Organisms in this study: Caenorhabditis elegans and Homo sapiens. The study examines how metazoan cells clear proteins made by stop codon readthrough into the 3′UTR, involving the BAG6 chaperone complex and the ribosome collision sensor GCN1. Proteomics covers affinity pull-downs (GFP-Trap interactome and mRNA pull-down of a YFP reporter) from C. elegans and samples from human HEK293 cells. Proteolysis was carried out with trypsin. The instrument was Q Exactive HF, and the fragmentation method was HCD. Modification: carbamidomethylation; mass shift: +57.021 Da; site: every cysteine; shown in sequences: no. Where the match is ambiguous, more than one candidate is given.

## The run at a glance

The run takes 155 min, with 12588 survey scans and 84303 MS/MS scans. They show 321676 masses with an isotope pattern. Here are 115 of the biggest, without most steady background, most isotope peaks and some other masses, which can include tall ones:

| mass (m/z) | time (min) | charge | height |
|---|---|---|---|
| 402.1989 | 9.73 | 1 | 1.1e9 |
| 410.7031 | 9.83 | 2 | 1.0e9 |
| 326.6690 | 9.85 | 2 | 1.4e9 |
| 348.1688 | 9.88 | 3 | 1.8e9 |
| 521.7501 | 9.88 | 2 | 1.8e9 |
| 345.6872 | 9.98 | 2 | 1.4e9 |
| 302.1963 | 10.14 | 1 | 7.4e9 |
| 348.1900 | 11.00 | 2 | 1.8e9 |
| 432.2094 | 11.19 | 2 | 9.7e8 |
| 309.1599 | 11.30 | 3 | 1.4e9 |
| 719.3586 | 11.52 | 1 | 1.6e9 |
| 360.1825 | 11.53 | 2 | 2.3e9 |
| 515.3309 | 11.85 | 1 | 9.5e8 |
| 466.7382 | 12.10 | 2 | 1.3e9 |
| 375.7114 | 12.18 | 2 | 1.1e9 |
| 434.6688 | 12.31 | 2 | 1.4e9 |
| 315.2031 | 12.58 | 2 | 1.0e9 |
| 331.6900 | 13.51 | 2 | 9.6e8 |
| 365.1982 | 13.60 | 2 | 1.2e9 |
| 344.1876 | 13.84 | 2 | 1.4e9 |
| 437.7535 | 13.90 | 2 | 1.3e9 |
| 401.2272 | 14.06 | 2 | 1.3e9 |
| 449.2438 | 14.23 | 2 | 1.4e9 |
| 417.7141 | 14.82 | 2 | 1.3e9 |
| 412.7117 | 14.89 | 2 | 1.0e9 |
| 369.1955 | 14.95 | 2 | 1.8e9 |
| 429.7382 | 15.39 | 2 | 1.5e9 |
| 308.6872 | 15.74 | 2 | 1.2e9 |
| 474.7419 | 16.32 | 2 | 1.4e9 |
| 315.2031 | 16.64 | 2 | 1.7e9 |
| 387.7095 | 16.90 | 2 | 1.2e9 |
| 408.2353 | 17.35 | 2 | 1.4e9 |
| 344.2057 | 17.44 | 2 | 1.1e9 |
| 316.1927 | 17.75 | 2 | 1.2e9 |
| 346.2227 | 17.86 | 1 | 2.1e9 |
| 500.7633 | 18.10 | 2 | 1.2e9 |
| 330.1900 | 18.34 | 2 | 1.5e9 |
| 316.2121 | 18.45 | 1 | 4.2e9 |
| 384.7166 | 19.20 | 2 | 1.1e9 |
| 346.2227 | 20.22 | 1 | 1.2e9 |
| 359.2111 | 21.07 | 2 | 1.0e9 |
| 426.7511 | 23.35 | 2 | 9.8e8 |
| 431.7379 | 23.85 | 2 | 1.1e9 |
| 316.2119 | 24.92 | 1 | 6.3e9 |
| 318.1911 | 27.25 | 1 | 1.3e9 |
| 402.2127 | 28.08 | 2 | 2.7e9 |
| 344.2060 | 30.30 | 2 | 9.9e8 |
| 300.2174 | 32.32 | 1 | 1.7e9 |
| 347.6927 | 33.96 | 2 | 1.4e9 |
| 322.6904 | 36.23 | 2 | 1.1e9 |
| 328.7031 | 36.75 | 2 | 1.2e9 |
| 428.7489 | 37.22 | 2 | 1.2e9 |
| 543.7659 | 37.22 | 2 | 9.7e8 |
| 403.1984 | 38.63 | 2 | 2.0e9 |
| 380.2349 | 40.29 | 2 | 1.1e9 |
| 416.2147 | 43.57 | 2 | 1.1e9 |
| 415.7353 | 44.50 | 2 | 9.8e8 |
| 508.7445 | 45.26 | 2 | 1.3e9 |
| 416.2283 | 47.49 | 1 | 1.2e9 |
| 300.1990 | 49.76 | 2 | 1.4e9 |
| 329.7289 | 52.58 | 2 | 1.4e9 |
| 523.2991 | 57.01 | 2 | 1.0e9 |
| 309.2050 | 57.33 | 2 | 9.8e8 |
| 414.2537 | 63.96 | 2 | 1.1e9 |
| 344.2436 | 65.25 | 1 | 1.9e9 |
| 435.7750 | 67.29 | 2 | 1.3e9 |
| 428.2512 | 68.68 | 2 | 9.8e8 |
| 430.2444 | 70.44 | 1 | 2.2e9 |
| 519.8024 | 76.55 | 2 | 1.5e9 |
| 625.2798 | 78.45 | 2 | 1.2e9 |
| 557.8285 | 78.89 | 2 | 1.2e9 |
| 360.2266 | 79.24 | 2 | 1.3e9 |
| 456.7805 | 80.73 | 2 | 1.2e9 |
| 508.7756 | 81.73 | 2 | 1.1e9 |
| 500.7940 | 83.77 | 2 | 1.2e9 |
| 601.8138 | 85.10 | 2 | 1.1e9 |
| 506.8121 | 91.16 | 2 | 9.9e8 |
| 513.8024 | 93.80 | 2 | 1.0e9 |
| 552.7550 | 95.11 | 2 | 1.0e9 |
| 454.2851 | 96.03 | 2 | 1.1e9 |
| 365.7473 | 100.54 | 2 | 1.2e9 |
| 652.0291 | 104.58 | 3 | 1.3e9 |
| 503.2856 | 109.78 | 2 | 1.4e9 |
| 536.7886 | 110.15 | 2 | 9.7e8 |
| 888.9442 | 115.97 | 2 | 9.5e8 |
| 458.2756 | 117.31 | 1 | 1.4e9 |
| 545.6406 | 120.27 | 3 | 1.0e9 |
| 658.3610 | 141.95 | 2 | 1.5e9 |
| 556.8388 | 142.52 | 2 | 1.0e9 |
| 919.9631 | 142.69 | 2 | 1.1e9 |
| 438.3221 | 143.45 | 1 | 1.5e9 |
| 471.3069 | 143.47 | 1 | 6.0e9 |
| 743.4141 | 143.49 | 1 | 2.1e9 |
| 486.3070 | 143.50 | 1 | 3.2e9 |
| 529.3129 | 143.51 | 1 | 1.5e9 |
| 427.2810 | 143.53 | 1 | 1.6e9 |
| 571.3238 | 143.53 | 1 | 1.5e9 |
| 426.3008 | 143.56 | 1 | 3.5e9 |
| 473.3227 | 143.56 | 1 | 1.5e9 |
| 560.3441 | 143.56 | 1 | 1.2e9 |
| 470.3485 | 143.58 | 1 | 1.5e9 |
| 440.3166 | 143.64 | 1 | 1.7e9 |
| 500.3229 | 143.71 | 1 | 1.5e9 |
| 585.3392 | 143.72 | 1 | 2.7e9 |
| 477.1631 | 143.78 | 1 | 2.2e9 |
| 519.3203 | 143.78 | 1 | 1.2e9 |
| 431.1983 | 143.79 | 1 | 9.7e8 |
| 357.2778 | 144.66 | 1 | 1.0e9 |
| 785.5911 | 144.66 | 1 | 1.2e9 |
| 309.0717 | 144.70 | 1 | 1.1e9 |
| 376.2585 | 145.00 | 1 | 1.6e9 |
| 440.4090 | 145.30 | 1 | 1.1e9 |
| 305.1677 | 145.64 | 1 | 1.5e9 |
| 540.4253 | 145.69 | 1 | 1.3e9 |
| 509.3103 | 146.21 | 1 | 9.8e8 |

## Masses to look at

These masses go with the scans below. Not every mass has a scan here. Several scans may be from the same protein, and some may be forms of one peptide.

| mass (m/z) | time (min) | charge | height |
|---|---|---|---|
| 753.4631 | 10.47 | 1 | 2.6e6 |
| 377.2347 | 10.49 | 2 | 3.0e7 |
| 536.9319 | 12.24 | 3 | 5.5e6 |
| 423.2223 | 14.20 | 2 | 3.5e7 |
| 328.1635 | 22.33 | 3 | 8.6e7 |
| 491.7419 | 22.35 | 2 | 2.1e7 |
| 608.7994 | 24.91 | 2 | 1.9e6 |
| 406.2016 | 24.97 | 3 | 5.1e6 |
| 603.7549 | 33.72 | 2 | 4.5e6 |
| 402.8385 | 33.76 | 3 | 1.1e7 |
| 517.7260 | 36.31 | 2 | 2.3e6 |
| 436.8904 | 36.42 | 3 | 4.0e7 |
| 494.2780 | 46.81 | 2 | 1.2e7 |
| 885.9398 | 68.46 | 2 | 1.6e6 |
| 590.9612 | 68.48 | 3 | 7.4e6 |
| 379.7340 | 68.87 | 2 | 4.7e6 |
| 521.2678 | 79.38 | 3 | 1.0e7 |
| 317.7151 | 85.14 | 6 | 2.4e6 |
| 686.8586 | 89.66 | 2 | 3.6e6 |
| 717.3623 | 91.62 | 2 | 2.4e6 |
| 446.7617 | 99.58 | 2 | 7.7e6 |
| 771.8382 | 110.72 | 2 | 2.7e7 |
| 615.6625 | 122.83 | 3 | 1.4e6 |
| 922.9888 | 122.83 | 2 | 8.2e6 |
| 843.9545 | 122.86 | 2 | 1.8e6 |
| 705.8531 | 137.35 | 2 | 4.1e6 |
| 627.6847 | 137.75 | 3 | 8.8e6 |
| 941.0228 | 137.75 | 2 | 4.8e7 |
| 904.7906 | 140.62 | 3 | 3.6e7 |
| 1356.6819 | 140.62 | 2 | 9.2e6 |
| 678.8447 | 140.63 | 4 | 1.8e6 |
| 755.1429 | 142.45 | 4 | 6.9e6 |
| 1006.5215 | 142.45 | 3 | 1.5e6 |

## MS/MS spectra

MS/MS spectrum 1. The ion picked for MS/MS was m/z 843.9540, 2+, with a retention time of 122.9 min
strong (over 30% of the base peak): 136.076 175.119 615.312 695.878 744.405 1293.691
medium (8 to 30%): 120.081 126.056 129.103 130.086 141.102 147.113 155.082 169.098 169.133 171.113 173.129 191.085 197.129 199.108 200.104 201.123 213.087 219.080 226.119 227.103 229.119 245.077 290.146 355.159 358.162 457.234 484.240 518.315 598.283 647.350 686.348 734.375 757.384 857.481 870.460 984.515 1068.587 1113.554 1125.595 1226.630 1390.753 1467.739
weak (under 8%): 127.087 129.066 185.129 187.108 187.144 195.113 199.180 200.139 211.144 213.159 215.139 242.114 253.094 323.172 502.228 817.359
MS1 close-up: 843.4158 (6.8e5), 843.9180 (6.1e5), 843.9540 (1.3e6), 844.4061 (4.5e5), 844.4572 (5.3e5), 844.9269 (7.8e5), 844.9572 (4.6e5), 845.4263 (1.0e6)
Proposed sequence: GAAPPPAGPNPLEPVFR [very high, 99%]
Labelled peaks: 695.878: y13++ | 744.405: y14++ | 175.119: y1+ | 1293.691: y12+ | 120.081: imm. F | 1390.753: y13+ | 647.350: y5+ | 518.315: y4+ | 1125.595: y10+ | 1068.587: y9+ | 226.119: PAG internal | 857.481: y7+ | 200.104: b3+ | 129.066: b2+ | 323.172: PPAG internal

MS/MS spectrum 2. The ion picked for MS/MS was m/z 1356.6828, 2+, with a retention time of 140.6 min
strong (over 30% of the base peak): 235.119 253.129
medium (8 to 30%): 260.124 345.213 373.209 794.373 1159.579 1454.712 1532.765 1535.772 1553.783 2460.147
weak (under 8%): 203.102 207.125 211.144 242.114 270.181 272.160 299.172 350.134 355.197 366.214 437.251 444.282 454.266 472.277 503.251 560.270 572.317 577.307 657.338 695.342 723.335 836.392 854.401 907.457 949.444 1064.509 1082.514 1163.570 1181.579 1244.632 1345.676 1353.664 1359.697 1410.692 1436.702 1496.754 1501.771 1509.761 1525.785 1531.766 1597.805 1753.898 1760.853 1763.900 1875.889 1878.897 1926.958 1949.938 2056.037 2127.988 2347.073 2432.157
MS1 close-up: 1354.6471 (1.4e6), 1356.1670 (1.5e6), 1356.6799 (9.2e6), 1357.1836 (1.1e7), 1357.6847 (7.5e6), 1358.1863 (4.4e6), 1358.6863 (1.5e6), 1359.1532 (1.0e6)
Proposed sequence: TTGIVLDSGDGVTHTVPIYEGYALPH [very high, 99%]
Labelled peaks: 253.129: y2+ | 235.119: y2-H2O+ | 1553.783: b16+ | 1159.579: y10+ | 373.209: b4+ | 345.213: a4+ | 1535.772: b16-H2O+ | 1454.712: b15+ | 260.124: b3+ | 242.114: b3-H2O+ | 472.277: b5+ | 366.214: y3+ | 454.266: b5-H2O+ | 1436.702: b15-H2O+ | 437.251: y4+ | 1353.664: b14+ | 503.251: PIYE internal | 657.338: y6+ | 1597.805: y14+ | 1064.509: y20++ | 211.144: PI internal | 444.282: a5+ | 723.335: PIYEGY internal | 1753.898: y16+ | 1496.754: y13+ | 350.134: YEG internal | 560.270: PIYEG internal | 949.444: y8+ | 203.102: b2+ | 355.197: b4-H2O+ | 2127.988: y20+ | 1359.697: y12+ | 270.181: GIV internal | 272.160: TGI internal | 1525.785: a16+ | 2056.037: b20+

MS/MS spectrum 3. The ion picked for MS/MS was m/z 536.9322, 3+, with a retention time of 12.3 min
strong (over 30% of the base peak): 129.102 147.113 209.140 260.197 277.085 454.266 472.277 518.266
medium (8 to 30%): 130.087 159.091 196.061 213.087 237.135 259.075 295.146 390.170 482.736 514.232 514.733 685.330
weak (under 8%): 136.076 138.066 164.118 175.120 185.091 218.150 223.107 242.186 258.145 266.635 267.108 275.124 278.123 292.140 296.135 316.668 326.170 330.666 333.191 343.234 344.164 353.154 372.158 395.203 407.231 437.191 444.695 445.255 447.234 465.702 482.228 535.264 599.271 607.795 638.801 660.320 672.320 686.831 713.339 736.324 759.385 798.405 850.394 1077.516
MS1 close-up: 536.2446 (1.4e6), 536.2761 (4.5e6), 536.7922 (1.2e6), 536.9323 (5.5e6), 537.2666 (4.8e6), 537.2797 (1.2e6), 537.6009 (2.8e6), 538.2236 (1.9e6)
Proposed sequence: HVSAHGAVHHENWK [very high, 99%]
Labelled peaks: 147.113: y1+ | 209.140: a2+ | 129.102: y1-H2O+ | 237.135: b2+ | 130.087: y1-NH3+ | 295.146: b6++ | 159.091: imm. W | 686.831: y12++ | 713.339: y5+ | 330.666: b7++ | 660.320: b7+ | 266.635: b5++ | 759.385: b8+ | 607.795: y10++ | 258.145: VSA internal | 447.234: y3+ | 1077.516: y9+ | 638.801: b12++ | 850.394: y6+ | 296.135: SAH internal | 395.203: b4+ | 333.191: y2+ | 278.123: SAH-H2O internal | 353.154: SAHG internal

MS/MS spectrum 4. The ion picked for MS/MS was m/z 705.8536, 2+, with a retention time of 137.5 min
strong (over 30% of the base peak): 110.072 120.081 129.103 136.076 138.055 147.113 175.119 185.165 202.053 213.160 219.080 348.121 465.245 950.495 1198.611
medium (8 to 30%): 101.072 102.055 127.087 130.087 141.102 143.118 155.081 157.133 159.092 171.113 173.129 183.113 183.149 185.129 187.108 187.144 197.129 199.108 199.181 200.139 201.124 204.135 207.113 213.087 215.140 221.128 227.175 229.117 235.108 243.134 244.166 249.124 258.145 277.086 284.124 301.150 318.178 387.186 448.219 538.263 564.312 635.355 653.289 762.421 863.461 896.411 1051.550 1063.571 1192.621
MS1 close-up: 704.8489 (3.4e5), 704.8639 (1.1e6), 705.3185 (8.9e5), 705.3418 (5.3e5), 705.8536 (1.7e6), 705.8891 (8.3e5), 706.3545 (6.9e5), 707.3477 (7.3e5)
Proposed sequence: AM(ox)ELSDLAVFNGK [very high, 99%]
Labelled peaks: 120.081: imm. F | 219.080: b2+ | 950.495: y9+ | 465.245: y4+ | 147.113: y1+ | 348.121: b3+ | 129.103: y1-H2O+ | 102.055: imm. E | 318.178: y3+ | 155.081: b2-CH4SO+ | 564.312: y5+ | 204.135: y2+ | 130.087: y1-NH3+ | 284.124: b3-CH4SO+ | 863.461: y8+ | 635.355: y6+ | 387.186: SDLA internal | 448.219: y4-NH3+ | 1192.621: y11+ | 187.108: y2-NH3+ | 301.150: y3-NH3+ | 1063.571: y10+

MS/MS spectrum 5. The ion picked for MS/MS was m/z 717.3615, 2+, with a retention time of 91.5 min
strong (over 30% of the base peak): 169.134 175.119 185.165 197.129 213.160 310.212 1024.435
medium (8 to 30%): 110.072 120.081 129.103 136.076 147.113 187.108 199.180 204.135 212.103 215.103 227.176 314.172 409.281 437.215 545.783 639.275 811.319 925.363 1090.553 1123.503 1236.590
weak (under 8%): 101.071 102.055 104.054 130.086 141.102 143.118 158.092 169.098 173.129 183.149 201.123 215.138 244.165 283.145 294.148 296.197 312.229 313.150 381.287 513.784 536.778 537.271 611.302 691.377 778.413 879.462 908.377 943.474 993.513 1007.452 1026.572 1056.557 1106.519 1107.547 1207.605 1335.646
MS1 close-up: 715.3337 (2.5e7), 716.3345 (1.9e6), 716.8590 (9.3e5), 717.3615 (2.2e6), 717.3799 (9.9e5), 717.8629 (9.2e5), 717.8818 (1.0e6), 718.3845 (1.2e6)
Proposed sequence: PVIVVNGDSDFDR as its M+1 isotope [very high, 99%]
Labelled peaks: 197.129: b2+ | 169.134: a2+ | 310.212: b3+ | 213.160: VI internal | 185.165: VI-CO internal | 175.119: y1+ | 1024.435: y9+ | 925.363: y8+ | 1123.503: y10+ | 1236.590: y11+ | 639.275: y5+ | 409.281: b4+ | 437.215: y3+ | 120.081: imm. F | 811.319: y7+ | 381.287: a4+ | 1335.646: y12+ | 312.229: VIV internal | 158.092: y1-NH3+

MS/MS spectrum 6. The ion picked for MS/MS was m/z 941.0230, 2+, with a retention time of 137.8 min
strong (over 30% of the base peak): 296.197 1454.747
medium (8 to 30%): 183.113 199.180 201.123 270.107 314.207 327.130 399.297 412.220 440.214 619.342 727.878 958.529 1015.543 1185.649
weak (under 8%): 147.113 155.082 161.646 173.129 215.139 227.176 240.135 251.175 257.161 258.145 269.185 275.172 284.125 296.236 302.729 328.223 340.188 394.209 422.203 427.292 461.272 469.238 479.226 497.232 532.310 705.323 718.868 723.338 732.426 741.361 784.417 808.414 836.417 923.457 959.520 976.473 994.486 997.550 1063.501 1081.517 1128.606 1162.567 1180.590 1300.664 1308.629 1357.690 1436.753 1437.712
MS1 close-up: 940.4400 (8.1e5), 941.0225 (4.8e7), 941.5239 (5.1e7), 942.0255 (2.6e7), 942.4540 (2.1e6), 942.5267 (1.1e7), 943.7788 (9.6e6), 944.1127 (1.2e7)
Proposed sequence: VTLIPGDGIGPEISASVQK [very high, 99%]
Labelled peaks: 296.197: b3-H2O+ | 1454.747: y15+ | 1015.543: y10+ | 727.878: y15++ | 314.207: b3+ | 183.113: b2-H2O+ | 327.130: PGDG internal | 201.123: b2+ | 1185.649: y12+ | 399.297: a4+ | 440.214: PGDGI internal | 619.342: y6+ | 199.180: LI-CO internal | 958.529: y9+ | 270.107: PGD internal | 732.426: y7+ | 1357.690: y14+ | 258.145: y2-NH3+ | 275.172: y2+ | 427.292: b4+ | 461.272: y4+ | 1300.664: y13+ | 215.139: TL internal | 784.417: y16++ | 328.223: TLI internal | 147.113: y1+ | 718.868: y15-H2O++ | 532.310: y5+ | 257.161: y2-H2O+ | 173.129: a2+ | 1437.712: y15-NH3+ | 340.188: PEI internal | 227.176: LI internal | 497.232: PGDGIG internal | 284.125: GPE internal | 155.082: PG internal

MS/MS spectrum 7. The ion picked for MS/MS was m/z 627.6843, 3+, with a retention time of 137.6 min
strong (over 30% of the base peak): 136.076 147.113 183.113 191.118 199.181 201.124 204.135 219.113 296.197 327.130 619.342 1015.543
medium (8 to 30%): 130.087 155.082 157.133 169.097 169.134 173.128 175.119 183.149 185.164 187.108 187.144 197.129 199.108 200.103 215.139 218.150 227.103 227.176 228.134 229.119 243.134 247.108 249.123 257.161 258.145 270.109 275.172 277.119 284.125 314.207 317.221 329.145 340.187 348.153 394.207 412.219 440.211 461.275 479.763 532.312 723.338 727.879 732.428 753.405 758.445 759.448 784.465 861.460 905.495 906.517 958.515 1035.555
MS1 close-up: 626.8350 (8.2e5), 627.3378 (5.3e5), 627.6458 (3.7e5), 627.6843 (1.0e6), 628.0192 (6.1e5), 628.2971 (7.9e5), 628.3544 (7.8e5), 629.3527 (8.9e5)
Same neutral mass as scan 6, at another charge and at about the same time. Shared peaks include scan 6's y2+, y4+, y5+, y6+, y7+, y9+, y10+ and y15++.
Proposed sequence: VTLIPGDGIGPEISASVQK [very high, 99%]
Labelled peaks: 296.197: b3-H2O+ | 147.113: y1+ | 619.342: y6+ | 327.130: PGDG internal | 201.124: b2+ | 183.113: b2-H2O+ | 1015.543: y10+ | 270.109: PGD internal | 732.428: y7+ | 284.125: GPE internal | 130.087: y1-NH3+ | 314.207: b3+ | 173.128: a2+ | 340.187: PEI internal | 440.211: PGDGI internal | 258.145: y2-NH3+ | 275.172: y2+ | 958.515: y9+ | 727.879: y15++ | 753.405: b8+ | 257.161: y2-H2O+ | 461.275: y4+ | 532.312: y5+ | 861.460: y8+ | 228.134: GIG internal | 479.763: y9++

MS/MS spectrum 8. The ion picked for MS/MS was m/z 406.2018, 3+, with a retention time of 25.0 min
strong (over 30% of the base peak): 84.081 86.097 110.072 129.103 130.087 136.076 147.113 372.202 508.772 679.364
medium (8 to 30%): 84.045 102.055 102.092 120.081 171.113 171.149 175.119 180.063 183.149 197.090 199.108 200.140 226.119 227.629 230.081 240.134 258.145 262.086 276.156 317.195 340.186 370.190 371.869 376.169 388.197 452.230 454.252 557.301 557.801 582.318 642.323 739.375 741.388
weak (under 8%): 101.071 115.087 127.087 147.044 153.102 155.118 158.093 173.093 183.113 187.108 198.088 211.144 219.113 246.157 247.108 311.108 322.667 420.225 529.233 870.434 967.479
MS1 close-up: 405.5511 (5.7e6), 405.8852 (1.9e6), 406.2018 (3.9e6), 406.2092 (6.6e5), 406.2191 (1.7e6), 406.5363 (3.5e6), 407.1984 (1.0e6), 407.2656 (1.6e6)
Proposed sequence: YM(ox)NLPQHAAR [very high, 99%]
Labelled peaks: 136.076: imm. Y | 86.097: imm. L/I | 110.072: imm. H | 679.364: y6+ | 84.045: imm. Q-NH3 | 175.119: y1+ | 340.186: y6++ | 454.252: y4+ | 317.195: y3+ | 227.629: y4++ | 582.318: y5+ | 247.108: b2-CH4SO+ | 101.071: imm. Q | 219.113: y4-NH3++ | 246.157: y2+ | 158.093: y1-NH3+ | 311.108: b2+

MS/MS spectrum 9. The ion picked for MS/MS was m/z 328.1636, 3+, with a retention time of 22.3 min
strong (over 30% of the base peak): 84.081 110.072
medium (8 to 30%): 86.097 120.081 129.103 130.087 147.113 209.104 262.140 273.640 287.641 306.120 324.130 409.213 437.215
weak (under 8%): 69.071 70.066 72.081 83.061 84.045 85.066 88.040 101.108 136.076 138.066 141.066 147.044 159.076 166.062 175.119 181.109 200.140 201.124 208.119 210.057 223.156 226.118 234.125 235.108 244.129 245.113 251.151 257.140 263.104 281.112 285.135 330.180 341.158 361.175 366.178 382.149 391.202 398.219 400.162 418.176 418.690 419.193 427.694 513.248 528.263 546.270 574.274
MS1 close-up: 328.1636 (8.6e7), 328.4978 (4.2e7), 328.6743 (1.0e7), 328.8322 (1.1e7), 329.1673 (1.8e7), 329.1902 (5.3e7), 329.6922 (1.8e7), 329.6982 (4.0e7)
Proposed sequence: HADIHFDK [very high, 99%]
Labelled peaks: 110.072: imm. H | 84.081: imm. K-NH3 | 324.130: b3+ | 86.097: imm. L/I | 120.081: imm. F | 147.113: y1+ | 273.640: y4++ | 130.087: y1-NH3+ | 409.213: y3+ | 129.103: y1-H2O+ | 437.215: b4+ | 306.120: b3-H2O+ | 209.104: b2+ | 287.641: b5++ | 262.140: y2+ | 546.270: y4+ | 285.135: HF internal | 181.109: a2+ | 251.151: IH internal | 257.140: HF-CO internal | 400.162: HFD internal | 330.180: y5++ | 574.274: b5+ | 419.193: b7++ isotope | 418.690: b7++ | 366.178: DIH internal | 263.104: FD internal | 235.108: FD-CO internal | 88.040: imm. D | 513.248: DIHF internal | 361.175: b6++ | 244.129: y2-H2O+ | 391.202: y3-H2O+ | 245.113: y2-NH3+ | 223.156: IH-CO internal | 528.263: y4-H2O+ | 398.219: IHF internal | 101.108: imm. K

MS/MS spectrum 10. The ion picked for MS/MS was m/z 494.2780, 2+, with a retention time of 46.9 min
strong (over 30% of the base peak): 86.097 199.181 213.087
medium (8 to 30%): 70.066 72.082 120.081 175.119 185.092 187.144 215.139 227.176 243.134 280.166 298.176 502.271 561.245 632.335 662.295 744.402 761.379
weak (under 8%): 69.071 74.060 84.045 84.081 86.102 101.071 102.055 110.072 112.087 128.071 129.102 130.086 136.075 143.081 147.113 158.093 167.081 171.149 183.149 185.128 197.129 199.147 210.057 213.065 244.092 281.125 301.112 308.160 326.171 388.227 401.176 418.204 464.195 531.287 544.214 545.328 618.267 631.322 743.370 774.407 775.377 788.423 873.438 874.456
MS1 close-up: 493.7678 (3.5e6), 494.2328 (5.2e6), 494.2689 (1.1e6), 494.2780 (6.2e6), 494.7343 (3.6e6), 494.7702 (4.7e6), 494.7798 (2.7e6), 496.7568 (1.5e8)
Proposed sequence: IIETINER [very high, 99%]
Labelled peaks: 86.097: imm. L/I | 199.181: a2+ | 761.379: y6+ | 175.119: y1+ | 632.335: y5+ | 227.176: b2+ | 874.456: y7+ | 743.370: y6-H2O+ | 102.055: imm. E | 418.204: y3+ | 401.176: y3-NH3+ | 531.287: y4+ | 308.160: y5-NH3++ | 74.060: imm. T | 158.093: y1-NH3+ | 112.087: imm. R-NH3 | 84.045: imm. E-H2O
Looks chimeric with: IELENAAAR [z=2] - 243.134: b2+ | 388.227: y4+ | 502.271: y5+ | 744.402: y7+ | 873.438: y8+

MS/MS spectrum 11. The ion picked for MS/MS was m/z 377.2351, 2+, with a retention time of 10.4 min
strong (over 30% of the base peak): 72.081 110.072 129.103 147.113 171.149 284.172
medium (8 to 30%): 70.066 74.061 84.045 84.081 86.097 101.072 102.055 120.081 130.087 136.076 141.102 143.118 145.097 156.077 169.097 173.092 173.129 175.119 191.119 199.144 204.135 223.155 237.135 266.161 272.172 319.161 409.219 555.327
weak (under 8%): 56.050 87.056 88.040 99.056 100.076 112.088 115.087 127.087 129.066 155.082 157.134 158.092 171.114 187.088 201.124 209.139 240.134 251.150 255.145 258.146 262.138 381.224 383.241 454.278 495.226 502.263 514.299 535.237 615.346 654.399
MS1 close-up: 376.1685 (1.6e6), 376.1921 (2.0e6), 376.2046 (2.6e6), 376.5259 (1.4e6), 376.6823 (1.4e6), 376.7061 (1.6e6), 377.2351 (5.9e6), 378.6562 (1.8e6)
Proposed sequence: VVTAVHK [very high, 99%]
Labelled peaks: 72.081: imm. V | 171.149: a2+ | 110.072: imm. H | 129.103: y1-H2O+ | 147.113: y1+ | 284.172: y2+ | 84.081: imm. K-NH3 | 555.327: y5+ | 130.087: y1-NH3+ | 199.144: b2+ | 266.161: y2-H2O+ | 74.061: imm. T | 143.118: AV-CO internal | 409.219: TAVH internal | 173.129: VT-CO internal | 173.092: TA internal | 145.097: TA-CO internal | 237.135: VH internal | 654.399: y6+ | 155.082: TA-H2O internal | 383.241: y3+ | 209.139: VH-CO internal | 454.278: y4+ | 201.124: VT internal | 171.114: AV internal

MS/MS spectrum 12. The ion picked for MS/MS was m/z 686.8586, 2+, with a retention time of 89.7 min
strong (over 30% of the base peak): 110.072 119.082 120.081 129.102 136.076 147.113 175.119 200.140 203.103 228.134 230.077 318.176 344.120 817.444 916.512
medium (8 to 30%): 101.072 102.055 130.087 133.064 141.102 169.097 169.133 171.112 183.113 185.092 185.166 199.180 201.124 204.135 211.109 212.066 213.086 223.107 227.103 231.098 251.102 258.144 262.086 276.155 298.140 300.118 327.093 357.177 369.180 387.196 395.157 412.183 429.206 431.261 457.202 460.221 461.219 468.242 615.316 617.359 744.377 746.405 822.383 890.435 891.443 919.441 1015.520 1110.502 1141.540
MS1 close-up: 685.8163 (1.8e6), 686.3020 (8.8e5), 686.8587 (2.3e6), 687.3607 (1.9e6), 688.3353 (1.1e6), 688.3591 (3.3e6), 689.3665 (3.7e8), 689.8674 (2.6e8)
Proposed sequence: DNNIVAESVINGK [very high, 99%]
Labelled peaks: 230.077: b2+ | 344.120: b3+ | 916.512: y9+ | 318.176: y3+ | 129.102: y1-H2O+ | 147.113: y1+ | 817.444: y8+ | 431.261: y4+ | 102.055: imm. E | 130.087: y1-NH3+ | 327.093: b3-NH3+ | 457.202: b4+ | 204.135: y2+ | 617.359: y6+ | 746.405: y7+ | 429.206: a4+ | 212.066: b2-H2O+

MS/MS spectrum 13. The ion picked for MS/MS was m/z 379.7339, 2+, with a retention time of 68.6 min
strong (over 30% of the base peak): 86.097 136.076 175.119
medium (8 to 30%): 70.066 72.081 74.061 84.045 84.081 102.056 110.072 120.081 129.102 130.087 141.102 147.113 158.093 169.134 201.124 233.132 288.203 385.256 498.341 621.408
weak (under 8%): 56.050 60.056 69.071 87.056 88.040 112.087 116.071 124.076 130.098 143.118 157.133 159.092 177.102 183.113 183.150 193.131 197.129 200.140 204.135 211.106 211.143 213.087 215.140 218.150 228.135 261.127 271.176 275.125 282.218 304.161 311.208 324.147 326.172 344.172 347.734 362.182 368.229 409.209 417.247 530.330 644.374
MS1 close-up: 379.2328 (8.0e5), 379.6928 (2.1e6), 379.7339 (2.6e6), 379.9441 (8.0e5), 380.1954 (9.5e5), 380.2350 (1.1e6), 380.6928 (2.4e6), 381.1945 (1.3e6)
Proposed sequence: no confident match

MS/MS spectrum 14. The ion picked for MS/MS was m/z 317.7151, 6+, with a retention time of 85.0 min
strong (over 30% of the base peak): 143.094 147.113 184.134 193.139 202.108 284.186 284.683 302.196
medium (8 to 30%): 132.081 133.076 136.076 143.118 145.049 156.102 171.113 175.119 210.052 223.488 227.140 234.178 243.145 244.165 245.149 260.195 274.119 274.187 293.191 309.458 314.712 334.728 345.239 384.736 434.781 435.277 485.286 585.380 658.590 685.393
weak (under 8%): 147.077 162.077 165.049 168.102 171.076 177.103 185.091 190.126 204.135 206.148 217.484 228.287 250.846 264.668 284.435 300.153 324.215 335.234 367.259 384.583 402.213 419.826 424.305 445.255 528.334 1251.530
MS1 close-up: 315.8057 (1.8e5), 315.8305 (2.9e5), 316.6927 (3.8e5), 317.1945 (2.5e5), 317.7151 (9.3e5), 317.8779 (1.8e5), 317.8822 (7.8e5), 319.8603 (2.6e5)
Proposed sequence: no peptide assigned

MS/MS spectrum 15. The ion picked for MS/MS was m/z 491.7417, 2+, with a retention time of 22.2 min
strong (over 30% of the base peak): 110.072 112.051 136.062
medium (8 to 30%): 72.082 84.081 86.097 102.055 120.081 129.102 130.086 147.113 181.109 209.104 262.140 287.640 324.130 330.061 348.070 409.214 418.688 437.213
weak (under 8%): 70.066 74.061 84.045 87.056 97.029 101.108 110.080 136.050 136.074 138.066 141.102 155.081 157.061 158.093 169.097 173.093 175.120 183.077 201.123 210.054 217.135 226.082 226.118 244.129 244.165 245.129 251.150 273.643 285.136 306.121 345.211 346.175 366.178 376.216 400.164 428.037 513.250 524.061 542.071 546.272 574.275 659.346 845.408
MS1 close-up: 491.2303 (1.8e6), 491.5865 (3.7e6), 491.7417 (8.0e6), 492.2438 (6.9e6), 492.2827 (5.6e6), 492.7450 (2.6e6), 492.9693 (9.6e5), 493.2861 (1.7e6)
The same neutral mass as scan 9, in a different charge state and at about the same time. The peaks in common include scan 9's b4+, b5+, b5++, b7++, y1+, y2+, y3+ and y4+.
Proposed sequence: HADIHFDK [very high, 99%]
Labelled peaks: 110.072: imm. H | 147.113: y1+ | 129.102: y1-H2O+ | 120.081: imm. F | 130.086: y1-NH3+ | 84.081: imm. K-NH3 | 437.213: b4+ | 209.104: b2+ | 409.214: y3+ | 86.097: imm. L/I | 262.140: y2+ | 324.130: b3+ | 181.109: a2+ | 287.640: b5++ | 418.688: b7++ | 546.272: y4+ | 574.275: b5+ | 366.178: DIH internal | 845.408: y7+ | 285.136: HF internal | 659.346: y5+ | 306.121: b3-H2O+ | 400.164: HFD internal | 251.150: IH internal | 101.108: imm. K | 244.129: y2-H2O+

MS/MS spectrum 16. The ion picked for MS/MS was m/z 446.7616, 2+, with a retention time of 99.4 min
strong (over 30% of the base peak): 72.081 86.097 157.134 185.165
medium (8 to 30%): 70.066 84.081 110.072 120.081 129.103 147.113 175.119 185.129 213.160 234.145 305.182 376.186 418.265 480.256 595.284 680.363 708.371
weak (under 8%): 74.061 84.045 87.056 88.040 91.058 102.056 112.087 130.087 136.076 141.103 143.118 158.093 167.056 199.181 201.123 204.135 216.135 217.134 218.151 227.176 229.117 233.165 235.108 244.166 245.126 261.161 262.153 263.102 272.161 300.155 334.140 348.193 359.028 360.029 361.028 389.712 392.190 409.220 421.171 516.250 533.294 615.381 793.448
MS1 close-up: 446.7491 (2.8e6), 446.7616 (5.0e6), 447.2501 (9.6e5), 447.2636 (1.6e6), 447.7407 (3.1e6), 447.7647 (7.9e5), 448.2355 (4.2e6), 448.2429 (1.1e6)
Proposed sequence: VLFDLASK [very high, 99%]
Labelled peaks: 86.097: imm. L/I | 157.134: LA-CO internal | 185.165: a2+ | 72.081: imm. V | 680.363: y6+ | 120.081: imm. F | 185.129: LA internal | 234.145: y2+ | 129.103: y1-H2O+ | 147.113: y1+ | 376.186: LFD internal | 305.182: y3+ | 213.160: b2+ | 418.265: y4+ | 84.081: imm. K-NH3 | 229.117: DL internal | 533.294: y5+ | 130.087: y1-NH3+ | 263.102: FD internal | 793.448: y7+ | 300.155: DLA internal | 201.123: y4-NH3++ | 216.135: y2-H2O+ | 235.108: FD-CO internal | 233.165: LF-CO internal | 88.040: imm. D | 261.161: LF internal | 272.161: LAS internal

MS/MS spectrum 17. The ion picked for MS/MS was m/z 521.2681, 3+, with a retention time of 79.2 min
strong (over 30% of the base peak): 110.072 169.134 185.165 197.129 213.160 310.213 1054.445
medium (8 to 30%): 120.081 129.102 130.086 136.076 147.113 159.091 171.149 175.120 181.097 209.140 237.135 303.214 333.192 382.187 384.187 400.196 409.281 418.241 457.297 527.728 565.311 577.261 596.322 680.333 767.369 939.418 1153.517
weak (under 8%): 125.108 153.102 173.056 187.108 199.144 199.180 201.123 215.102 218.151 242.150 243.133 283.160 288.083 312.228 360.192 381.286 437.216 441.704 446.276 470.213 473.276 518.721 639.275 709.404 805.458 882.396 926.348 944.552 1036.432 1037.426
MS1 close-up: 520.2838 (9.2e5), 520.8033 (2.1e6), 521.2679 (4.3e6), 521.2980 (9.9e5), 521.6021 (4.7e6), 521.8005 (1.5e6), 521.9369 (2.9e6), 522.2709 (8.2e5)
Proposed sequence: PVIVVN(deam)GDSDFDRK [very high, 99%]
Labelled peaks: 169.134: a2+ | 197.129: b2+ | 185.165: VI-CO internal | 213.160: VI internal | 310.213: b3+ | 1054.445: y9+ | 120.081: imm. F | 147.113: y1+ | 171.149: VV-CO internal | 303.214: y2+ | 565.311: y4+ | 129.102: y1-H2O+ | 767.369: y6+ | 527.728: y9++ | 409.281: b4+ | 130.086: y1-NH3+ | 1153.517: y10+ | 939.418: y8+ | 577.261: y10++ | 384.187: y6++ | 680.333: y5+ | 418.241: y3+ | 288.083: N(deam)GD internal | 470.213: y8++ | 312.228: VIV internal | 173.056: N(deam)G internal | 283.160: y4++ | 187.108: VN(deam)-CO internal | 199.144: VV internal | 882.396: y7+ | 381.286: a4+ | 1037.426: y9-NH3+ | 518.721: y9-H2O++ | 215.102: VN(deam) internal | 1036.432: y9-H2O+ | 441.704: y7++

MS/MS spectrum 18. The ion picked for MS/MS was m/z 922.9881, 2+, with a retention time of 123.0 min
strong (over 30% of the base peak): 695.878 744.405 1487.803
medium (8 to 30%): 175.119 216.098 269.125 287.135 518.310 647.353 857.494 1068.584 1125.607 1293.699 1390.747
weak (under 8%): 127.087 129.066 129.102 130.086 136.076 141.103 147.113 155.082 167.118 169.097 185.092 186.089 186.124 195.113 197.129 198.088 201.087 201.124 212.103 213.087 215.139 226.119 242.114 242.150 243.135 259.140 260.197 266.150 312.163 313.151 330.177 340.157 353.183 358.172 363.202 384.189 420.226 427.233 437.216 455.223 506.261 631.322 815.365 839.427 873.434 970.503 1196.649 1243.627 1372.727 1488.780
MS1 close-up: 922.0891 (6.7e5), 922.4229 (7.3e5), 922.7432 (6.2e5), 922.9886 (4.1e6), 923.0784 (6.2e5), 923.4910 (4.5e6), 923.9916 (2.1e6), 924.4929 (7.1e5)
Compared with scan 1, the neutral mass is about 158.07 Da heavier. The two peak together, so the shorter may have broken off the longer in the ion source. The peaks in common include scan 1's y5+, y7+, y9+, y10+, y12+, y13+, y13++ and y14++. Moved by the same mass: that scan's b2+ to 287.135 (b4+ here), b3+ to 358.172 (b5+ here).
Proposed sequence: ASGAAPPPAGPNPLEPVFR [very high, 99%]
Labelled peaks: 744.405: y14++ | 695.878: y13++ | 1487.803: y14+ | 1390.747: y13+ | 1293.699: y12+ | 647.353: y5+ | 518.310: y4+ | 287.135: b4+ | 857.494: y7+ | 1125.607: y10+ | 216.098: b3+ | 1068.584: y9+ | 175.119: y1+ | 269.125: b4-H2O+ | 195.113: PP internal | 169.097: AP internal | 358.172: b5+ | 363.202: APPP internal | 215.139: LE-CO internal | 141.103: AP-CO internal | 198.088: b3-H2O+ | 330.177: a5+ | 155.082: GP internal | 212.103: PN internal | 259.140: a4+ | 266.150: APP internal | 1196.649: y11+ | 197.129: PV internal | 167.118: PP-CO internal | 455.223: b6+ | 420.226: PPPAG internal | 437.216: b6-H2O+ | 427.233: a6+ | 127.087: GP-CO internal | 631.322: b8-H2O+ | 226.119: PAG internal | 243.135: LE internal | 129.066: GA internal | 1372.727: y13-H2O+

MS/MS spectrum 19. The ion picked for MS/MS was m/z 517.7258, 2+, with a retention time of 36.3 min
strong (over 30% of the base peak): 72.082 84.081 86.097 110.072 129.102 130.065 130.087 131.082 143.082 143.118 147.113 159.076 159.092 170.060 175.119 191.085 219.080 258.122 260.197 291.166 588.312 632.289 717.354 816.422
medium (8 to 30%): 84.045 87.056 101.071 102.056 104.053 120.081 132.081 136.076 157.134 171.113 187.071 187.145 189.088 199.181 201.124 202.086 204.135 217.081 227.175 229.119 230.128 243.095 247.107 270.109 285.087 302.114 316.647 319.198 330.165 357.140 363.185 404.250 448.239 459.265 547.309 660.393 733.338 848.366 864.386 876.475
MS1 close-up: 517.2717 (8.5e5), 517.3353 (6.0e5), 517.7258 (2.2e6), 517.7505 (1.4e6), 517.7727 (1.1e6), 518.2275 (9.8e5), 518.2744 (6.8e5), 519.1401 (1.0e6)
Proposed sequence: WDTPGDSEK [very high, 99%]
Labelled peaks: 147.113: y1+ | 129.102: y1-H2O+ | 159.092: imm. W | 632.289: y6+ | 84.081: imm. K-NH3 | 130.087: y1-NH3+ | 302.114: b2+ | 102.056: imm. E | 363.185: y3+ | 316.647: y6++ | 733.338: y7+ | 848.366: y8+ | 84.045: imm. E-H2O

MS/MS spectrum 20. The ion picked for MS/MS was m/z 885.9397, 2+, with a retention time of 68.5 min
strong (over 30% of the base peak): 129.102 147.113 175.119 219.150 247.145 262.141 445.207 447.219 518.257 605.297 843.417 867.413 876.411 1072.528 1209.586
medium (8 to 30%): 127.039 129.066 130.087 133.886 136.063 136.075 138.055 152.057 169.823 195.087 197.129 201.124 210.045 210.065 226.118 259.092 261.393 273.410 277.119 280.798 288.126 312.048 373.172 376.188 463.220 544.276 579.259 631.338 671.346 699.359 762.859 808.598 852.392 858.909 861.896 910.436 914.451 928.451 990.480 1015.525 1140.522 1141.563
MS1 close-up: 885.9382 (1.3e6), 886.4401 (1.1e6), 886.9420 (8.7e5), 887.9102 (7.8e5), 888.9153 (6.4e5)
Proposed sequence: VFESVHGTAPDIAGQDK [very high, 99%]
Labelled peaks: 1072.528: y11+ | 605.297: y12++ | 1209.586: y12+ | 843.417: y8+ | 518.257: y5+ | 447.219: y4+ | 129.102: y1-H2O+ | 219.150: a2+ | 262.141: y2+ | 247.145: b2+ | 445.207: b4-H2O+ | 147.113: y1+ | 463.220: b4+ | 1140.522: b11+ | 631.338: y6+ | 544.276: b5-H2O+ | 928.451: b9+ | 277.119: FE internal | 910.436: b9-H2O+ | 130.087: y1-NH3+ | 129.066: AG internal | 376.188: b3+ | 914.451: y9+ | 195.087: HG internal | 762.859: y15++ | 373.172: y3-NH3+

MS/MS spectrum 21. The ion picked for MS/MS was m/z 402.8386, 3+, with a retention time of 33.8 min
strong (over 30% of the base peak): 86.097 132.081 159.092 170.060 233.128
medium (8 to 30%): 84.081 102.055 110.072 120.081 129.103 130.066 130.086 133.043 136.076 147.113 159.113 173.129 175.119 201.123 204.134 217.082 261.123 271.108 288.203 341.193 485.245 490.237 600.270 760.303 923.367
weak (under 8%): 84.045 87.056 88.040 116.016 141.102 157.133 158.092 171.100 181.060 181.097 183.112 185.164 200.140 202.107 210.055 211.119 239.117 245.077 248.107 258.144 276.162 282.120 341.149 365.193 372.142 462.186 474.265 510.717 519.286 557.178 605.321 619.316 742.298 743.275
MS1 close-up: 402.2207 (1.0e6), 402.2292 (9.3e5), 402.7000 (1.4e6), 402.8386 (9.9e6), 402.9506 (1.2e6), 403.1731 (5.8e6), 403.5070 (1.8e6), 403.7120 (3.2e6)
Proposed sequence: WPYCDGSHGK [very high, 99%]
Labelled peaks: 159.092: imm. W | 136.076: imm. Y | 110.072: imm. H | 147.113: y1+ | 129.103: y1-H2O+ | 204.134: y2+ | 760.303: y7+ | 84.081: imm. K-NH3 | 341.193: y3+ | 485.245: y5+ | 600.270: y6+ | 923.367: y8+ | 130.086: y1-NH3+ | 133.043: imm. C(cam) | 88.040: imm. D | 742.298: y7-H2O+ | 510.717: y9++ | 462.186: y8++ | 282.120: GSH internal | 171.100: y3++ | 372.142: y7-NH3++ | 743.275: y7-NH3+

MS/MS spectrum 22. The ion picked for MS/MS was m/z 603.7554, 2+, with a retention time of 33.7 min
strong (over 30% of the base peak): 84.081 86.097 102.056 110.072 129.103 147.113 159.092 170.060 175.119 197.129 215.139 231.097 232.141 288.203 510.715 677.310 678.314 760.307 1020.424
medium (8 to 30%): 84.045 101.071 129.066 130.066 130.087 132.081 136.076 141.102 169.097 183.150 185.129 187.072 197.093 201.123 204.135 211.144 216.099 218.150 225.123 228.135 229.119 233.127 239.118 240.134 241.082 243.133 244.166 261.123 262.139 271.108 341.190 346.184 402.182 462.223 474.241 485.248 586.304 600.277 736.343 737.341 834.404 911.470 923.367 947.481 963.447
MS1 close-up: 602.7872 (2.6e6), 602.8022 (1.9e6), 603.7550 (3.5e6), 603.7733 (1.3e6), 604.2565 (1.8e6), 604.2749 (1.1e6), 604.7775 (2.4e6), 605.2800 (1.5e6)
Same neutral mass as scan 21, in a different charge state and at about the same time. The peaks in common include scan 21's y1+, y2+, y5+, y6+, y7+, y8+ and y9++.
Proposed sequence: WPYCDGSHGK [very high, 99%]
Labelled peaks: 159.092: imm. W | 147.113: y1+ | 129.103: y1-H2O+ | 510.715: y9++ | 760.307: y7+ | 110.072: imm. H | 1020.424: y9+ | 84.081: imm. K-NH3 | 923.367: y8+ | 204.135: y2+ | 130.087: y1-NH3+ | 485.248: y5+ | 136.076: imm. Y | 600.277: y6+

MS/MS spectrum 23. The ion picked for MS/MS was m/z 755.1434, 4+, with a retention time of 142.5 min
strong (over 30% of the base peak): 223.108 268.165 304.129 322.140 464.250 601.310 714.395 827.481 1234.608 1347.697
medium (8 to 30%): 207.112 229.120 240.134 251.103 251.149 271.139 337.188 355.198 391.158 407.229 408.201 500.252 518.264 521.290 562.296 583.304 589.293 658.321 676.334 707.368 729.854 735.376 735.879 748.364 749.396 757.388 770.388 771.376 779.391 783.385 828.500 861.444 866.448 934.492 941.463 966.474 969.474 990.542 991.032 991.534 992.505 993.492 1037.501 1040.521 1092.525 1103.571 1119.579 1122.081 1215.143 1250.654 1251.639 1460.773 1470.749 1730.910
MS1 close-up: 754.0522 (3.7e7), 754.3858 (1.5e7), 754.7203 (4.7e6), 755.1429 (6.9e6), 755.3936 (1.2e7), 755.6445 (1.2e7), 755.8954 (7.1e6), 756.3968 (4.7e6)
Proposed sequence: PVASYASVFDIHGNVILDEYLLHGPYK [very high, 99%]
Labelled peaks: 464.250: y4+ | 601.310: y5+ | 268.165: b3+ | 714.395: y6+ | 304.129: ASY-H2O internal | 223.108: SY-CO internal | 1234.608: y10+ | 1347.697: y11+ | 322.140: ASY internal | 827.481: y7+ | 990.542: y8+ | 407.229: y3+ | 779.391: b15++ | 934.492: y16++ | 729.854: b14++ | 1119.579: y9+ | 355.198: b4+ | 991.534: y17++ isotope | 251.103: SY internal | 1730.910: y15+ | 1460.773: y12+ | 1250.654: y22++ | 589.293: b6+ | 1122.081: y19++ | 337.188: b4-H2O+ | 1215.143: y21++ | 251.149: IH internal | 941.463: b18-NH3++ | 991.032: y17++ | 658.321: b7-H2O+ | 518.264: b5+ | 1037.501: b10+ | 500.252: b5-H2O+ | 229.120: DI internal | 676.334: b7+ | 271.139: GNV internal | 770.388: b15-H2O++ | 408.201: HGNV internal | 757.388: b8-H2O+

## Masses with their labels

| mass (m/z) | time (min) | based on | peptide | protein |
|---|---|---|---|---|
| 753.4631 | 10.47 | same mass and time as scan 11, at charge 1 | VVTAVHK | idha-1 |
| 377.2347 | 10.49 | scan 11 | VVTAVHK | idha-1 |
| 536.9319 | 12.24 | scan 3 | HVSAHGAVHHENWK | apy-1 |
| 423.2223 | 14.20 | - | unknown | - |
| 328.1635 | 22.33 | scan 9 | HADIHFDK | apy-1 |
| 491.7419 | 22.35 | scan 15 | HADIHFDK | apy-1 |
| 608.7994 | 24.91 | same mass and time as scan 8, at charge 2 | YM(ox)NLPQHAAR | idha-1 |
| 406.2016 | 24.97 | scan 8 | YM(ox)NLPQHAAR | idha-1 |
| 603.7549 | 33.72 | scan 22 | WPYCDGSHGK | klp-17 |
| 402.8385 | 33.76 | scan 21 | WPYCDGSHGK | klp-17 |
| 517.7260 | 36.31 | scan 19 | WDTPGDSEK | clec-67 |
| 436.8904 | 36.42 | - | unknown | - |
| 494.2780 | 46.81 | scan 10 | IIETINER | Thioredoxin domain-containing protein (Q9N357) |
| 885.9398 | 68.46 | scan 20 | VFESVHGTAPDIAGQDK | idha-1 |
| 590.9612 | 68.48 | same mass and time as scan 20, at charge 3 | VFESVHGTAPDIAGQDK | idha-1 |
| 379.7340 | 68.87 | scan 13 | unknown | - |
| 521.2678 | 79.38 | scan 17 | PVIVVN(deam)GDSDFDRK | Thioredoxin domain-containing protein (Q9N357) |
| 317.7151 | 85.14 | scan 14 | unknown | - |
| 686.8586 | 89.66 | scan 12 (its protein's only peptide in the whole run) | DNNIVAESVINGK | clec-83 (rests on one peptide) |
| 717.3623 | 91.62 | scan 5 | PVIVVNGDSDFDR as its M+1 isotope | Thioredoxin domain-containing protein (Q9N357) |
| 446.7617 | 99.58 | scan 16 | VLFDLASK | clec-67 |
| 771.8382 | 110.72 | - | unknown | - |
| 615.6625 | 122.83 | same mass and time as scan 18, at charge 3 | ASGAAPPPAGPNPLEPVFR | Thioredoxin domain-containing protein (Q9N357) |
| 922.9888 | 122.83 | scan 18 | ASGAAPPPAGPNPLEPVFR | Thioredoxin domain-containing protein (Q9N357) |
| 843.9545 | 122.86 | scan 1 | GAAPPPAGPNPLEPVFR | Thioredoxin domain-containing protein (Q9N357) |
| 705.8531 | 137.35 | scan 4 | AM(ox)ELSDLAVFNGK | apy-1 |
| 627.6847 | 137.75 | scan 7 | VTLIPGDGIGPEISASVQK | idha-1 |
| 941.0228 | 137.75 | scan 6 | VTLIPGDGIGPEISASVQK | idha-1 |
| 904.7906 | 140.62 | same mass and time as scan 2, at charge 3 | TTGIVLDSGDGVTHTVPIYEGYALPH | act-2 |
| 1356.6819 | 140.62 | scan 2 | TTGIVLDSGDGVTHTVPIYEGYALPH | act-2 |
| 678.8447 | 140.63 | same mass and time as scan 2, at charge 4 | TTGIVLDSGDGVTHTVPIYEGYALPH | act-2 |
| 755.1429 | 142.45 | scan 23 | PVASYASVFDIHGNVILDEYLLHGPYK | apy-1 |
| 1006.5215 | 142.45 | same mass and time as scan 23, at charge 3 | PVASYASVFDIHGNVILDEYLLHGPYK | apy-1 |

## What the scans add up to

- Scans 1, 5, 10, 17 and 18: 5 peptides of Thioredoxin domain-containing protein (CELE_Y55F3AR.2, Q9N357). These scans cover residues 2-15 and 138-164 of its 254 residues.
- Scans 3, 4, 9, 15 and 23: 4 peptides of Apyrase apy-1 (apy-1, Q19202). These scans cover residues 92-99, 115-127, 201-214 and 322-348 of its 355 residues.
- Scans 6, 7, 8, 11 and 20: 4 peptides of Probable isocitrate dehydrogenase [NAD] subunit alpha, mitochondrial (idha-1, Q93714). These scans cover residues 27-45, 187-193, 277-293 and 309-318 of its 358 residues.
- Scans 16 and 19: 2 peptides of C-type lectin domain-containing protein (clec-67, Q8ITX4). These scans cover residues 130-138 and 313-320 of its 467 residues.